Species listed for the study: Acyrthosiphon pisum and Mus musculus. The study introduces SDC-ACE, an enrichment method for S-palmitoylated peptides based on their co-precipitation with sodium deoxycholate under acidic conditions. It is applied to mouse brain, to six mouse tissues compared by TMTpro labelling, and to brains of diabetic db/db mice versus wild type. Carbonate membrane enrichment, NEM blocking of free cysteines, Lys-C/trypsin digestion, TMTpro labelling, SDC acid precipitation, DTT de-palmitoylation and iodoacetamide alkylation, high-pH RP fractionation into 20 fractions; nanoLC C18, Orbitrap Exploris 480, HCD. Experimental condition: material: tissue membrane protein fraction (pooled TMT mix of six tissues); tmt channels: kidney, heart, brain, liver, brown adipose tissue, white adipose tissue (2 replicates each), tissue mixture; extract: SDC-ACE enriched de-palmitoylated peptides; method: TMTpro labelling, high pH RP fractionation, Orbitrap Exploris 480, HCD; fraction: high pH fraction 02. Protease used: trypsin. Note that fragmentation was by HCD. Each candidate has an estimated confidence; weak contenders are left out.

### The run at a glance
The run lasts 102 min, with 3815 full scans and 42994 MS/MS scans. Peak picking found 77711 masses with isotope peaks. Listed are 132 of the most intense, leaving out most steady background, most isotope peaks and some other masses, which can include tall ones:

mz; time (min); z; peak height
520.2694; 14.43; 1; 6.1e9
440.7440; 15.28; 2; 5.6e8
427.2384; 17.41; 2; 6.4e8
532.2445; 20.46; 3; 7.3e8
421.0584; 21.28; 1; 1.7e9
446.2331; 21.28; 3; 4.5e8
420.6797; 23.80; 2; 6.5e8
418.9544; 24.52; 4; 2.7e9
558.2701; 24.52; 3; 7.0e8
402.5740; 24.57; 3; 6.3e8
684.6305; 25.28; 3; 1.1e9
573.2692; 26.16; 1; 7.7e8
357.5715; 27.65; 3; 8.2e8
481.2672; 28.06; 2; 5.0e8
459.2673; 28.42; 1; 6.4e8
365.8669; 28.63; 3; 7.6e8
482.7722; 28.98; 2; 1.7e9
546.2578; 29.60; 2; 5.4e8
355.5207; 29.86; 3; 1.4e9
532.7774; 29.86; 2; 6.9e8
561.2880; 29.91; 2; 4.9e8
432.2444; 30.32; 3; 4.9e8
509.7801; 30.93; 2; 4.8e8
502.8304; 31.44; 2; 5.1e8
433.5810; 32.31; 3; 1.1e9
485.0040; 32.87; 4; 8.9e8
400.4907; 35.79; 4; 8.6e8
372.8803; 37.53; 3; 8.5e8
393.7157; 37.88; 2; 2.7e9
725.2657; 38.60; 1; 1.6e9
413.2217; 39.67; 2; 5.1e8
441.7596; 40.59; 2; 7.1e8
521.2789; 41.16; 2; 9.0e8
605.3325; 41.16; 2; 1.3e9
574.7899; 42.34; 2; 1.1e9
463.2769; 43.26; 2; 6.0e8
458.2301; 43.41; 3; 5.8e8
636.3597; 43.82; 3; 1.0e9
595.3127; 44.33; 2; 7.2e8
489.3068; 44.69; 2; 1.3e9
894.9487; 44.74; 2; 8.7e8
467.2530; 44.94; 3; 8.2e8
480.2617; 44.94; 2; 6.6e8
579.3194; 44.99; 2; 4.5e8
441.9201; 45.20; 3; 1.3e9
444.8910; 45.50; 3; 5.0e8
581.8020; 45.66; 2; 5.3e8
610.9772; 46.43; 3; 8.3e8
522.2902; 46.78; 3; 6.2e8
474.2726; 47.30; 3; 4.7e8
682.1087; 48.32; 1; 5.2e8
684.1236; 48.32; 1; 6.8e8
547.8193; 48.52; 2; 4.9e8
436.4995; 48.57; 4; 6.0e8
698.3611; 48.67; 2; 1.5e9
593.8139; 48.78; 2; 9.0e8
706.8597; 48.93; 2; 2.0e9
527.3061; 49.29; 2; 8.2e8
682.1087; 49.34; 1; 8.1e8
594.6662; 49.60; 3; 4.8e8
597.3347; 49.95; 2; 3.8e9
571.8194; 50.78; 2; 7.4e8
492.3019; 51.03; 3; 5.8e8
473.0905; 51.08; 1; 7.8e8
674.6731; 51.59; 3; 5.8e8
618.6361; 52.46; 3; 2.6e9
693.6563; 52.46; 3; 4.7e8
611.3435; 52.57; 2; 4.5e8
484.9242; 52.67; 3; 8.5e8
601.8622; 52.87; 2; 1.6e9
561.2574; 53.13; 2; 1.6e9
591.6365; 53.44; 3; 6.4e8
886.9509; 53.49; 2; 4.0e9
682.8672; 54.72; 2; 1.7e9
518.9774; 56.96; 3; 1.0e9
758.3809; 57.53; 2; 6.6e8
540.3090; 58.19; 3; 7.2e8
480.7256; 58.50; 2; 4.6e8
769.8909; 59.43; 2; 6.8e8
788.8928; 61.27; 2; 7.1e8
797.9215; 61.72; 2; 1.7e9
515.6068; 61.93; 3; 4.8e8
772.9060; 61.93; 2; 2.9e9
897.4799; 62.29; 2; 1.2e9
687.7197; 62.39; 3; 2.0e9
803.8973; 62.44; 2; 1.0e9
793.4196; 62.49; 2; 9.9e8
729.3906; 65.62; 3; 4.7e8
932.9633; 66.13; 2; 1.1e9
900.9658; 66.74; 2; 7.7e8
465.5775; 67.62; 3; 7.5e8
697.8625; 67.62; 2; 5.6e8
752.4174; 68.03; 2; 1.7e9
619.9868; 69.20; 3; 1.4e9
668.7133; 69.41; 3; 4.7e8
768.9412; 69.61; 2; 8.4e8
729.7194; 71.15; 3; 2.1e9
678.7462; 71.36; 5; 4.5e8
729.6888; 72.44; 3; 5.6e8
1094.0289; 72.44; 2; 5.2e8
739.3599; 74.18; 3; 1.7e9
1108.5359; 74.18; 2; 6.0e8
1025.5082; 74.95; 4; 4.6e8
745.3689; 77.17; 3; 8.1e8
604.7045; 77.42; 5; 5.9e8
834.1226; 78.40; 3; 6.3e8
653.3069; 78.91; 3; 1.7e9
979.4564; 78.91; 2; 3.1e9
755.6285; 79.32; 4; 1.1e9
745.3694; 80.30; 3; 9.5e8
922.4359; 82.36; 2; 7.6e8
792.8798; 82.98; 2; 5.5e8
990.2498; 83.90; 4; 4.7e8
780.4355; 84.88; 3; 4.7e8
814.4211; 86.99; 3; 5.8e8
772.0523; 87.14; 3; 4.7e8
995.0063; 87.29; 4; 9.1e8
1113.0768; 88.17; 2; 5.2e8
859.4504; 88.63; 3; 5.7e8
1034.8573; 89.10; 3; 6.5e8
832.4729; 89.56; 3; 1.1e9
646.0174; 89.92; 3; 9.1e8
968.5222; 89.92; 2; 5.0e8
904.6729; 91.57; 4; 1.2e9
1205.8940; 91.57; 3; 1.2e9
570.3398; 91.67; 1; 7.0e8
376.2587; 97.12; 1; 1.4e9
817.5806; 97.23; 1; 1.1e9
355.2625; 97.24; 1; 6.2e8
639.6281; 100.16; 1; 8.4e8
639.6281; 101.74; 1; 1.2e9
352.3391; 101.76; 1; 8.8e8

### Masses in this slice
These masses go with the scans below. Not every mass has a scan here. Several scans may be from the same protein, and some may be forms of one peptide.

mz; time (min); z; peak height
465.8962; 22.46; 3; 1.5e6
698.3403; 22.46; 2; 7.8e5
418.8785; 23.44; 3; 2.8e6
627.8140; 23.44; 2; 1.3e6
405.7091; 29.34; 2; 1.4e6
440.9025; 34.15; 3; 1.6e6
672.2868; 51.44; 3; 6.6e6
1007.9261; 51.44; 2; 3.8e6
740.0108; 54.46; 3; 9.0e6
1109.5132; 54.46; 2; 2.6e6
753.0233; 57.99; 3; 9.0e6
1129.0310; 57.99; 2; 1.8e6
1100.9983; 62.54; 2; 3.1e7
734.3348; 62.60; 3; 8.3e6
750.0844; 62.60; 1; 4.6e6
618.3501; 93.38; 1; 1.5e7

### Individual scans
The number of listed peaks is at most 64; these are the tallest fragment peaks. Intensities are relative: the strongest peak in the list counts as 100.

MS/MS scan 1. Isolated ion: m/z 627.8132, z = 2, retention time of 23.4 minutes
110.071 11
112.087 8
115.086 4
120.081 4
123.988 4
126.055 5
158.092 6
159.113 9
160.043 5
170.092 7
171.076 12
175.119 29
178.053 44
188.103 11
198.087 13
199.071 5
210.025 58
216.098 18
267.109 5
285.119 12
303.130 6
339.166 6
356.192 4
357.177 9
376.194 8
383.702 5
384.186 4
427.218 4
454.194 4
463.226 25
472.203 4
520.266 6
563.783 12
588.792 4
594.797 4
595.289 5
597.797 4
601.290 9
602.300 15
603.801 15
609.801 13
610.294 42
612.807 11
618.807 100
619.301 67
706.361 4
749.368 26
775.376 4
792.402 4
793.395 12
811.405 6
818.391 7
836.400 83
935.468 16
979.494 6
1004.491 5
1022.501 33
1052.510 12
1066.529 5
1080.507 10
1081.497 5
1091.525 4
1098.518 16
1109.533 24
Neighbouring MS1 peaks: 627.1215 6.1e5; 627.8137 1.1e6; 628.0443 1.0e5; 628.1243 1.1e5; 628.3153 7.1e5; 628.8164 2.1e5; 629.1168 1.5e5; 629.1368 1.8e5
Annotated peaks:
175.119  y_1
376.194  y_4
463.226  y_5
383.702  y_7++
427.218  y_8++
520.266  y_10++
563.783  y_11++
216.098  b_2
303.130  b_3
792.402  b_7
1080.507  b_11
158.092  y_1-NH3
602.300  y_6-NH3
749.368  y_7-NH3
836.400  y_8-NH3
935.468  y_9-NH3
1022.501  y_10-NH3
1109.533  y_11-NH3
198.087  b_2-H2O
199.071  b_2-NH3
285.119  b_3-H2O
384.186  b_4-H2O
472.203  b_5-NH3
775.376  b_7-NH3
188.103  a_2
1052.510  a_11
618.807  precursor-H2O++
619.301  precursor-NH3++
112.087  immonium R-NH3
120.081  immonium F
Match: QSSVSFRSGGSR (confidence 0.99)

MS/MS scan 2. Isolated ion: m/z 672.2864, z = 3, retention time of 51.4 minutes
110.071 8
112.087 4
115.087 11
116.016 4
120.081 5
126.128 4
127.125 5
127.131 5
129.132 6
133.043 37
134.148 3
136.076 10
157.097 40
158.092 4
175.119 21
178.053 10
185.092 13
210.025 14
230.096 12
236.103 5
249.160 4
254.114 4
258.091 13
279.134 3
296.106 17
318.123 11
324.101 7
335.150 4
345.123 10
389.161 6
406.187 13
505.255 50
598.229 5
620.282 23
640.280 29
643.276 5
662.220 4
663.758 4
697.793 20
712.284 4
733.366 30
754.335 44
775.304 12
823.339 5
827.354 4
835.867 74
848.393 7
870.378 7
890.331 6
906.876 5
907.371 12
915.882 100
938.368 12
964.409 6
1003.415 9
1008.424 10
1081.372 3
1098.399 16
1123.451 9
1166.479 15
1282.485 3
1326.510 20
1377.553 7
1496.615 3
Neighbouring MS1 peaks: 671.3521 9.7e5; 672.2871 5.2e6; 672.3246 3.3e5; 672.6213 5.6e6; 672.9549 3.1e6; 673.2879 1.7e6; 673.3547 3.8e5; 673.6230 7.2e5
Annotated peaks:
175.119  y_1
335.150  y_2
406.187  y_3
505.255  y_4
620.282  y_5
733.366  y_6
848.393  y_7
1008.424  y_8
1123.451  y_9
640.280  y_10++
697.793  y_11++
754.335  y_12++
835.867  y_13++
915.882  y_14++
964.409  y_15++
643.276  y_15+++
185.092  b_2
345.123  b_3
1282.485  b_10
158.092  y_1-NH3
318.123  y_2-NH3
389.161  y_3-NH3
827.354  y_13-NH3++
906.876  y_14-H2O++
907.371  y_14-NH3++
1377.553  b_11-H2O
157.097  a_2
230.096  int PC[Carbamidomethyl]-CO
258.091  int PC[Carbamidomethyl]
296.106  int C[Carbamidomethyl]Y-CO
324.101  int C[Carbamidomethyl]Y
112.087  immonium R-NH3
133.043  immonium C(cam)
136.076  immonium Y
Match: SPC[Carbamidomethyl]YIDRDC[Carbamidomethyl]DLDVAC[Carbamidomethyl]R (confidence 0.99)

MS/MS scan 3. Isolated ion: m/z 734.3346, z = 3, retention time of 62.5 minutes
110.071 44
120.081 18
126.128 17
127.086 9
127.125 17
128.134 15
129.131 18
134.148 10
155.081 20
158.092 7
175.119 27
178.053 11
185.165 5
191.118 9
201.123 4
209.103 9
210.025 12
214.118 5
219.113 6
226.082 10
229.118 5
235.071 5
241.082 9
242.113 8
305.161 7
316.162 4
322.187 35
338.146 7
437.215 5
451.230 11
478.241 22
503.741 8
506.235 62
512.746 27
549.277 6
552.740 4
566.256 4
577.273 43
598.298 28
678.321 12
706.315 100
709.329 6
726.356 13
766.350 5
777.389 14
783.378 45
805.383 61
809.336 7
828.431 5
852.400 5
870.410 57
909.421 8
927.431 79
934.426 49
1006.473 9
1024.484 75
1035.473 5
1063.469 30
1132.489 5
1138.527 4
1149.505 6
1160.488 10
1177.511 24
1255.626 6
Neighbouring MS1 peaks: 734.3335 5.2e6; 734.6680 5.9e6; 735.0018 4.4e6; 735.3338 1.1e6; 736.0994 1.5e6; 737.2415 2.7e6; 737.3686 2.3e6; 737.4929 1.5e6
Annotated peaks:
175.119  y_1
322.187  y_2
451.230  y_3
598.298  y_4
726.356  y_5
783.378  y_6
870.410  y_7
927.431  y_8
1024.484  y_9
512.746  y_9++
1138.527  y_10
506.235  b_5
577.273  b_6
706.315  b_7
805.383  b_8
934.426  b_9
1063.469  b_10
1177.511  b_11
158.092  y_1-NH3
305.161  y_2-NH3
709.329  y_5-NH3
766.350  y_6-NH3
852.400  y_7-H2O
909.421  y_8-H2O
1006.473  y_9-H2O
503.741  y_9-H2O++
1160.488  b_11-NH3
242.113  a_3
478.241  a_5
549.277  a_6
678.321  a_7
777.389  a_8
1035.473  a_10
127.086  int PG-CO
155.081  int PG
201.123  int TV
209.103  int HA
229.118  int EV
338.146  int HAE
437.215  int VHAE
110.071  immonium H
120.081  immonium F
Match: [Gln->pyro-Glu]-QGTVHAEVEENPGSGQFEFR (confidence 0.99)

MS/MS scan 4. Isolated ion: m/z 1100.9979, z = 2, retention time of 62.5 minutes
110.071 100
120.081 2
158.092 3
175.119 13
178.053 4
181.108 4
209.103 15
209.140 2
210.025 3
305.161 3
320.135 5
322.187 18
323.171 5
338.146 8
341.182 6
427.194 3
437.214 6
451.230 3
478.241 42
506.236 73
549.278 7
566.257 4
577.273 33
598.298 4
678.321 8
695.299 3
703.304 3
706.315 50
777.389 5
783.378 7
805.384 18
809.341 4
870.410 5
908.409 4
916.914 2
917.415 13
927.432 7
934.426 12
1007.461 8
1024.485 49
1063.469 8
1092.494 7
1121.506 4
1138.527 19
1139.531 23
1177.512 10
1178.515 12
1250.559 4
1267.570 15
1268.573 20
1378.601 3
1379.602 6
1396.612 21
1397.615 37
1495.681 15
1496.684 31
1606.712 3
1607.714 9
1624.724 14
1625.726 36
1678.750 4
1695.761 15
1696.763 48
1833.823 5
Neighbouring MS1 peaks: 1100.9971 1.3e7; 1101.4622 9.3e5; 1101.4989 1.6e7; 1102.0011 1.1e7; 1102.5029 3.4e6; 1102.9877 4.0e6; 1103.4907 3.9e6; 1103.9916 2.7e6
The same neutral mass as scan 3, at another charge and at about the same time. The peaks in common include that scan's y_2, y_3, y_4, y_6, y_7, y_8, y_9 and y_10.
Annotated peaks:
175.119  y_1
322.187  y_2
451.230  y_3
598.298  y_4
783.378  y_6
870.410  y_7
927.432  y_8
1024.485  y_9
1138.527  y_10
1267.570  y_11
1396.612  y_12
1495.681  y_13
1624.724  y_14
1695.761  y_15
916.914  y_16++
506.236  b_5
577.273  b_6
706.315  b_7
805.384  b_8
934.426  b_9
1063.469  b_10
1177.512  b_11
158.092  y_1-NH3
305.161  y_2-NH3
1007.461  y_9-NH3
1121.506  y_10-NH3
1378.601  y_12-H2O
1606.712  y_14-H2O
478.241  a_5
549.278  a_6
678.321  a_7
777.389  a_8
1092.494  precursor-NH3++
181.108  int HA-CO
209.103  int HA
320.135  int HAE-H2O
338.146  int HAE
427.194  int PGSGQ
437.214  int VHAE
110.071  immonium H
120.081  immonium F
1139.531  y_10 M+1
1178.515  b_11 M+1
1268.573  y_11 M+1
Match: [Gln->pyro-Glu]-QGTVHAEVEENPGSGQFEFR (confidence 0.99)

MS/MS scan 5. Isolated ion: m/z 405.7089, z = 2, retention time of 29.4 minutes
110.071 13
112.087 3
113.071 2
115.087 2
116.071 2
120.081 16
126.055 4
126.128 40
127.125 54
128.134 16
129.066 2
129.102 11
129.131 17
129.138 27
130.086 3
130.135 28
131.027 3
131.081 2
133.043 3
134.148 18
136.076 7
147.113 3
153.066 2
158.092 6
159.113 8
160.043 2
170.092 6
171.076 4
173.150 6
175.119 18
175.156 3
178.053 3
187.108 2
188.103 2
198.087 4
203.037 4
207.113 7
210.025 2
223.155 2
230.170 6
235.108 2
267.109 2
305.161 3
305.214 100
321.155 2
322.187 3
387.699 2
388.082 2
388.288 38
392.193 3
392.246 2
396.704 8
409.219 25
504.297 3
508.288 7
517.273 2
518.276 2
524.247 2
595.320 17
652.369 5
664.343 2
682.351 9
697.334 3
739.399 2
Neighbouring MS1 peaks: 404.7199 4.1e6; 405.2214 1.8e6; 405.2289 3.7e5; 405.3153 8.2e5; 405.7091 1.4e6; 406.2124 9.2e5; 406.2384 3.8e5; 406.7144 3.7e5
Annotated peaks:
175.119  y_1
322.187  y_2
409.219  y_3
508.288  y_4
595.320  y_5
682.351  y_6
158.092  y_1-NH3
305.161  y_2-NH3
392.193  y_3-NH3
664.343  y_6-H2O
198.087  b_2-H2O
188.103  a_2
396.704  precursor-H2O++
112.087  immonium R-NH3
120.081  immonium F
Match: QSSVSFR (confidence 0.99)

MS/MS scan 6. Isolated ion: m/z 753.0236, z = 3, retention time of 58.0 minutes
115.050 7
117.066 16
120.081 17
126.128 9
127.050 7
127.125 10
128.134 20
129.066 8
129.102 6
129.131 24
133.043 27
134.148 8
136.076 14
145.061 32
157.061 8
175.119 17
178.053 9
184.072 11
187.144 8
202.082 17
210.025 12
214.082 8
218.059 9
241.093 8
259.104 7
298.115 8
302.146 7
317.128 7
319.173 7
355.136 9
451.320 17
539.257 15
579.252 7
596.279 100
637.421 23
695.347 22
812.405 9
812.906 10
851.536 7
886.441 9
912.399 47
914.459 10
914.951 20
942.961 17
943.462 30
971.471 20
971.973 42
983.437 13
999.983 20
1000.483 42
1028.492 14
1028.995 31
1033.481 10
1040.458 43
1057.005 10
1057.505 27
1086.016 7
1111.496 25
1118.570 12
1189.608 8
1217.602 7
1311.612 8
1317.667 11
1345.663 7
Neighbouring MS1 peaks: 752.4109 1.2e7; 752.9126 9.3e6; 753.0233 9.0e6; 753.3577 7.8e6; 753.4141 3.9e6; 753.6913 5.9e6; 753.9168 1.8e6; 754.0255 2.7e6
Annotated peaks:
175.119  y_1
319.173  y_3
539.257  y_5
596.279  y_6
695.347  y_7
912.399  y_9
983.437  y_10
1040.458  y_11
1111.496  y_12
1311.612  y_14
812.405  y_17++
914.459  y_19++
942.961  y_20++
971.471  y_21++
999.983  y_22++
1028.492  y_23++
1057.005  y_24++
145.061  b_2
202.082  b_3
259.104  b_4
1033.481  b_13
1217.602  b_15
1345.663  b_17
302.146  y_3-NH3
579.252  y_6-NH3
127.050  b_2-H2O
184.072  b_3-H2O
241.093  b_4-H2O
298.115  b_5-H2O
355.136  b_6-H2O
117.066  a_2
1189.608  a_15
1317.667  a_17
115.050  int GG
129.066  int AG
218.059  int C[Carbamidomethyl]G
317.128  int C[Carbamidomethyl]GV
120.081  immonium F
133.043  immonium C(cam)
136.076  immonium Y
812.906  y_17++ M+1
943.462  y_20++ M+1
971.973  y_21++ M+1
1000.483  y_22++ M+1
1028.995  y_23++ M+1
Match: SGGGGGGGFGRVSLAGAC[Carbamidomethyl]GVGGYGSR (confidence 0.99)

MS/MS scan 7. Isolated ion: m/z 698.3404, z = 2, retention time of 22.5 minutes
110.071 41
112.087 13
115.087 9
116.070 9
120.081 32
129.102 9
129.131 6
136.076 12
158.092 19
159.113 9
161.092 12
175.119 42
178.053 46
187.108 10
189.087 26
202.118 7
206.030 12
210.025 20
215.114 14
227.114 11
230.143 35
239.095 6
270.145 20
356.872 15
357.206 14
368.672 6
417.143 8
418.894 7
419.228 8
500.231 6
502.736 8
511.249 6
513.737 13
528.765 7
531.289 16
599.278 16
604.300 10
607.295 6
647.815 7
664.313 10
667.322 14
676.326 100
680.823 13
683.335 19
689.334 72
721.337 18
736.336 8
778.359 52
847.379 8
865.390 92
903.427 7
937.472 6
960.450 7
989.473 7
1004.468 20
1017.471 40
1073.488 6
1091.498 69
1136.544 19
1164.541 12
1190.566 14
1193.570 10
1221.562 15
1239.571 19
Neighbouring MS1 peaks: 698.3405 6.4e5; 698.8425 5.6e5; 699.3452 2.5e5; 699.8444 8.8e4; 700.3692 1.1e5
Annotated peaks:
175.119  y_1
607.295  y_7
664.313  y_8
721.337  y_9
778.359  y_10
865.390  y_11
511.249  y_12++
604.300  y_14++
647.815  y_15++
189.087  b_2
531.289  b_5
903.427  b_11
960.450  b_12
1017.471  b_13
1164.541  b_14
1221.562  b_15
158.092  y_1-NH3
215.114  y_2-NH3
847.379  y_11-H2O
1004.468  y_12-NH3
502.736  y_12-NH3++
1091.498  y_13-NH3
1190.566  y_14-NH3
270.145  b_3-H2O
500.231  b_13-H2O++
161.092  a_2
989.473  a_13
1136.544  a_14
1193.570  a_15
689.334  precursor-H2O++
159.113  int SV-CO
187.108  int SV
112.087  immonium R-NH3
120.081  immonium F
Match: TSVSRSGGGGGGGFGR (confidence 0.99)

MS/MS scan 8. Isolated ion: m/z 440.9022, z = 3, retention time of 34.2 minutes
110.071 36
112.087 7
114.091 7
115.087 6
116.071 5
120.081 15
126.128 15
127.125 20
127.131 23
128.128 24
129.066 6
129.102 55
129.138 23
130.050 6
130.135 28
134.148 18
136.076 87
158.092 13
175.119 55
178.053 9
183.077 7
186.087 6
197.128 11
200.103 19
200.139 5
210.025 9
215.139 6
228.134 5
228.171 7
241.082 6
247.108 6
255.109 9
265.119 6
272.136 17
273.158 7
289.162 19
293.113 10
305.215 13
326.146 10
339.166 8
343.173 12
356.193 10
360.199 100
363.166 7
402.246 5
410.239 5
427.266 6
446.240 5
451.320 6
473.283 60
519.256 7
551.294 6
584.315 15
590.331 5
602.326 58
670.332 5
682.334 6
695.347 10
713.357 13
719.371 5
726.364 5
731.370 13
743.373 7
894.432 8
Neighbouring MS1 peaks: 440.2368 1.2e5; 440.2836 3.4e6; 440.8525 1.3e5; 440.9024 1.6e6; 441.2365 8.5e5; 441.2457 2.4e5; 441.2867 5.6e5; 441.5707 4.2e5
Annotated peaks:
175.119  y_1
289.162  y_2
360.199  y_3
473.283  y_4
602.326  y_5
731.370  y_6
894.432  y_7
228.171  b_2
427.266  b_4
590.331  b_5
719.371  b_6
158.092  y_1-NH3
272.136  y_2-NH3
343.173  y_3-NH3
584.315  y_5-H2O
713.357  y_6-H2O
410.239  b_4-NH3
186.087  int AN
200.103  int AQ
200.139  int KA
265.119  int YE-CO
293.113  int YE
363.166  int AQY
112.087  immonium R-NH3
136.076  immonium Y
Match: VKAQYEEIANR (confidence 0.98)

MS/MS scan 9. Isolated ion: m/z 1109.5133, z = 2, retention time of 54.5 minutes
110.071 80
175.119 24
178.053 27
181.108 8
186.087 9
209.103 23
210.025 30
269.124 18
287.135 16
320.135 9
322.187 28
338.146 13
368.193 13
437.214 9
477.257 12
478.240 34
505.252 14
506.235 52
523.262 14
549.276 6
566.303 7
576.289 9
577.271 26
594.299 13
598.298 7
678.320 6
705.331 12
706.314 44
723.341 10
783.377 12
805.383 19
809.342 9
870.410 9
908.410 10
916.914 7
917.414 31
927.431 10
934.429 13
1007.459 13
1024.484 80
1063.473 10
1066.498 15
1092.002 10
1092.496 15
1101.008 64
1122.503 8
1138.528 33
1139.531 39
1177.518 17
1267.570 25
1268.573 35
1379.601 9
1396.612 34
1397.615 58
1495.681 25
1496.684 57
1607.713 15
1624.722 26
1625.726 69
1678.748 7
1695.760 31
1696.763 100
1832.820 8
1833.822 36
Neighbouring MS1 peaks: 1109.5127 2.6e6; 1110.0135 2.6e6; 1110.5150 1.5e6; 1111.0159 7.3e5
Against scan 3, this peptide measures about 17.03 Da heavier. Shared peaks include that scan's y_1, y_2, y_4, y_6, y_7, y_8, y_9 and y_10. Shifted by that mass: that scan's b_5 to 523.262, b_6 to 594.299, b_7 to 723.341.
Annotated peaks:
175.119  y_1
322.187  y_2
598.298  y_4
783.377  y_6
870.410  y_7
927.431  y_8
1024.484  y_9
1138.528  y_10
1267.570  y_11
1396.612  y_12
1495.681  y_13
1624.722  y_14
1695.760  y_15
1832.820  y_16
916.914  y_16++
186.087  b_2
287.135  b_3
523.262  b_5
594.299  b_6
723.341  b_7
1007.459  y_9-NH3
1678.748  y_15-NH3
269.124  b_3-H2O
368.193  b_4-H2O
505.252  b_5-H2O
506.235  b_5-NH3
576.289  b_6-H2O
577.271  b_6-NH3
705.331  b_7-H2O
706.314  b_7-NH3
805.383  b_8-NH3
934.429  b_9-NH3
1063.473  b_10-NH3
1177.518  b_11-NH3
566.303  a_6
1101.008  precursor-NH3++
181.108  int HA-CO
209.103  int HA
320.135  int HAE-H2O
338.146  int HAE
437.214  int VHAE
110.071  immonium H
1139.531  y_10 M+1
1268.573  y_11 M+1
Match: QGTVHAEVEENPGSGQFEFR (confidence 0.99)

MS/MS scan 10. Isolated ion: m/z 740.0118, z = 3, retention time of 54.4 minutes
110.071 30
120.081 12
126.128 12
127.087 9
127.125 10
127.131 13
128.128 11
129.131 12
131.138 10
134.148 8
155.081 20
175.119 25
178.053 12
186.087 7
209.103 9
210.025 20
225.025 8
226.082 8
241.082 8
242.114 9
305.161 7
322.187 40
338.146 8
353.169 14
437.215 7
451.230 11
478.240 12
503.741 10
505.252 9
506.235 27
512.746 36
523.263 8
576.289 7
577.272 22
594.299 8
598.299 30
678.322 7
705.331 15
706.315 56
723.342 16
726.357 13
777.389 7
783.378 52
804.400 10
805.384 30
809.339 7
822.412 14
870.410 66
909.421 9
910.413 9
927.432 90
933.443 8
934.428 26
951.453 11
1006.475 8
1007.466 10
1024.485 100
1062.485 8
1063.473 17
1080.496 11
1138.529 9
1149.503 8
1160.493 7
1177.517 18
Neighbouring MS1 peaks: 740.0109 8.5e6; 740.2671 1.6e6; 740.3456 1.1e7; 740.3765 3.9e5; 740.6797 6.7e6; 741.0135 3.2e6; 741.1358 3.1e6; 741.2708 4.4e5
Same neutral mass as scan 9, in a different charge state and at about the same time. The peaks in common include scan 9's y_1, y_2, y_4, y_6, y_7, y_8, y_9 and y_10.
Annotated peaks:
175.119  y_1
322.187  y_2
451.230  y_3
598.299  y_4
726.357  y_5
783.378  y_6
870.410  y_7
927.432  y_8
1024.485  y_9
512.746  y_9++
1138.529  y_10
678.322  y_18+++
186.087  b_2
523.263  b_5
594.299  b_6
723.342  b_7
822.412  b_8
951.453  b_9
1080.496  b_10
305.161  y_2-NH3
909.421  y_8-H2O
910.413  y_8-NH3
1006.475  y_9-H2O
1007.466  y_9-NH3
503.741  y_9-H2O++
505.252  b_5-H2O
506.235  b_5-NH3
576.289  b_6-H2O
577.272  b_6-NH3
705.331  b_7-H2O
706.315  b_7-NH3
353.169  b_7-H2O++
804.400  b_8-H2O
805.384  b_8-NH3
933.443  b_9-H2O
934.428  b_9-NH3
1062.485  b_10-H2O
1063.473  b_10-NH3
1177.517  b_11-NH3
127.087  int PG-CO
155.081  int PG
209.103  int HA
242.114  int PGS
338.146  int HAE
437.215  int VHAE
110.071  immonium H
120.081  immonium F
Match: QGTVHAEVEENPGSGQFEFR (confidence 0.99)

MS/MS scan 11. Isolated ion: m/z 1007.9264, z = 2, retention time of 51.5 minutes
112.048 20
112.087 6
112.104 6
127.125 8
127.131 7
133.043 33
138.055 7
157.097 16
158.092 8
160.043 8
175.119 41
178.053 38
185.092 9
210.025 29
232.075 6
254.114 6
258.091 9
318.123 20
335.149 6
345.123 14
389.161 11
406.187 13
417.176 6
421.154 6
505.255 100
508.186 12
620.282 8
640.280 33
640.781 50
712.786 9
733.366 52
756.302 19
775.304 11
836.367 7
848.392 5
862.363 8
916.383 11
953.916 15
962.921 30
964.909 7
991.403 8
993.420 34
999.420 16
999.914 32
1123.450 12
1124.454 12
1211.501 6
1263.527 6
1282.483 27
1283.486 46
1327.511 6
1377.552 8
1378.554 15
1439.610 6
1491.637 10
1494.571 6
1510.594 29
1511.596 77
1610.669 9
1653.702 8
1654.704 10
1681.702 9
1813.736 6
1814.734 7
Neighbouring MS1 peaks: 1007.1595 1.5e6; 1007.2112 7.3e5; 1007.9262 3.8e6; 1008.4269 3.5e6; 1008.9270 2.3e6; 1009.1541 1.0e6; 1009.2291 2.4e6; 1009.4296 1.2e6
The same neutral mass as scan 2, at another charge and at about the same time. Shared peaks include that scan's y_2, y_3, y_4, y_5, y_6, y_7, y_9 and y_10++.
Annotated peaks:
175.119  y_1
335.149  y_2
406.187  y_3
505.255  y_4
620.282  y_5
733.366  y_6
848.392  y_7
1123.450  y_9
640.280  y_10++
185.092  b_2
345.123  b_3
508.186  b_4
1282.483  b_10
1510.594  b_12
158.092  y_1-NH3
318.123  y_2-NH3
389.161  y_3-NH3
991.403  y_8-NH3
1653.702  y_13-NH3
1813.736  y_14-NH3
1377.552  b_11-H2O
157.097  a_2
999.420  precursor-NH3++
232.075  int AC[Carbamidomethyl]
258.091  int PC[Carbamidomethyl]
421.154  int PC[Carbamidomethyl]Y
112.087  immonium R-NH3
133.043  immonium C(cam)
640.781  y_10++ M+1
999.914  precursor-NH3++ M+1
1124.454  y_9 M+1
1654.704  y_13-NH3 M+1
1814.734  y_14-NH3 M+1
Match: SPC[Carbamidomethyl]YIDRDC[Carbamidomethyl]DLDVAC[Carbamidomethyl]R (confidence 0.99)

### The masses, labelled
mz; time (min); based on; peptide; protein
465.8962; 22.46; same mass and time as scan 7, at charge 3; TSVSRSGGGGGGGFGR; KRT5 of Homo sapiens (or a close relative), a contaminant
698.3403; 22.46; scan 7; TSVSRSGGGGGGGFGR; KRT5 of Homo sapiens (or a close relative), a contaminant
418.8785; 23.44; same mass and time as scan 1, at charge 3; QSSVSFRSGGSR; KRT5 of Homo sapiens (or a close relative), a contaminant
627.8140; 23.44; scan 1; QSSVSFRSGGSR; KRT5 of Homo sapiens (or a close relative), a contaminant
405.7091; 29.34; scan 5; QSSVSFR; KRT5 of Homo sapiens (or a close relative), a contaminant
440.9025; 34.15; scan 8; VKAQYEEIANR; KRT5 of Homo sapiens (or a close relative), a contaminant
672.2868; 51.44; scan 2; SPC[Carbamidomethyl]YIDRDC[Carbamidomethyl]DLDVAC[Carbamidomethyl]R; Aldh3a2
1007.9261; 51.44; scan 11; SPC[Carbamidomethyl]YIDRDC[Carbamidomethyl]DLDVAC[Carbamidomethyl]R; Aldh3a2
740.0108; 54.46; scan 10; QGTVHAEVEENPGSGQFEFR; Timm21
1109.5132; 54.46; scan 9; QGTVHAEVEENPGSGQFEFR; Timm21
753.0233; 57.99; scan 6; SGGGGGGGFGRVSLAGAC[Carbamidomethyl]GVGGYGSR; KRT5 of Homo sapiens (or a close relative), a contaminant
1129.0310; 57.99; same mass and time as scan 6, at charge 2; SGGGGGGGFGRVSLAGAC[Carbamidomethyl]GVGGYGSR; KRT5 of Homo sapiens (or a close relative), a contaminant
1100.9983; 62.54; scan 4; [Gln->pyro-Glu]-QGTVHAEVEENPGSGQFEFR; Timm21
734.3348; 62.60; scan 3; [Gln->pyro-Glu]-QGTVHAEVEENPGSGQFEFR; Timm21
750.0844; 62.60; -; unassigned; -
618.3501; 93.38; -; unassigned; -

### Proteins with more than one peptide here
- Scans 1, 5, 6, 7 and 8: 5 peptides of Keratin, type II cytoskeletal 5 (KRT5, P13647, Homo sapiens), a common contaminant. These scans cover residues 4-15, 33-63 and 342-352 of its 590 residues.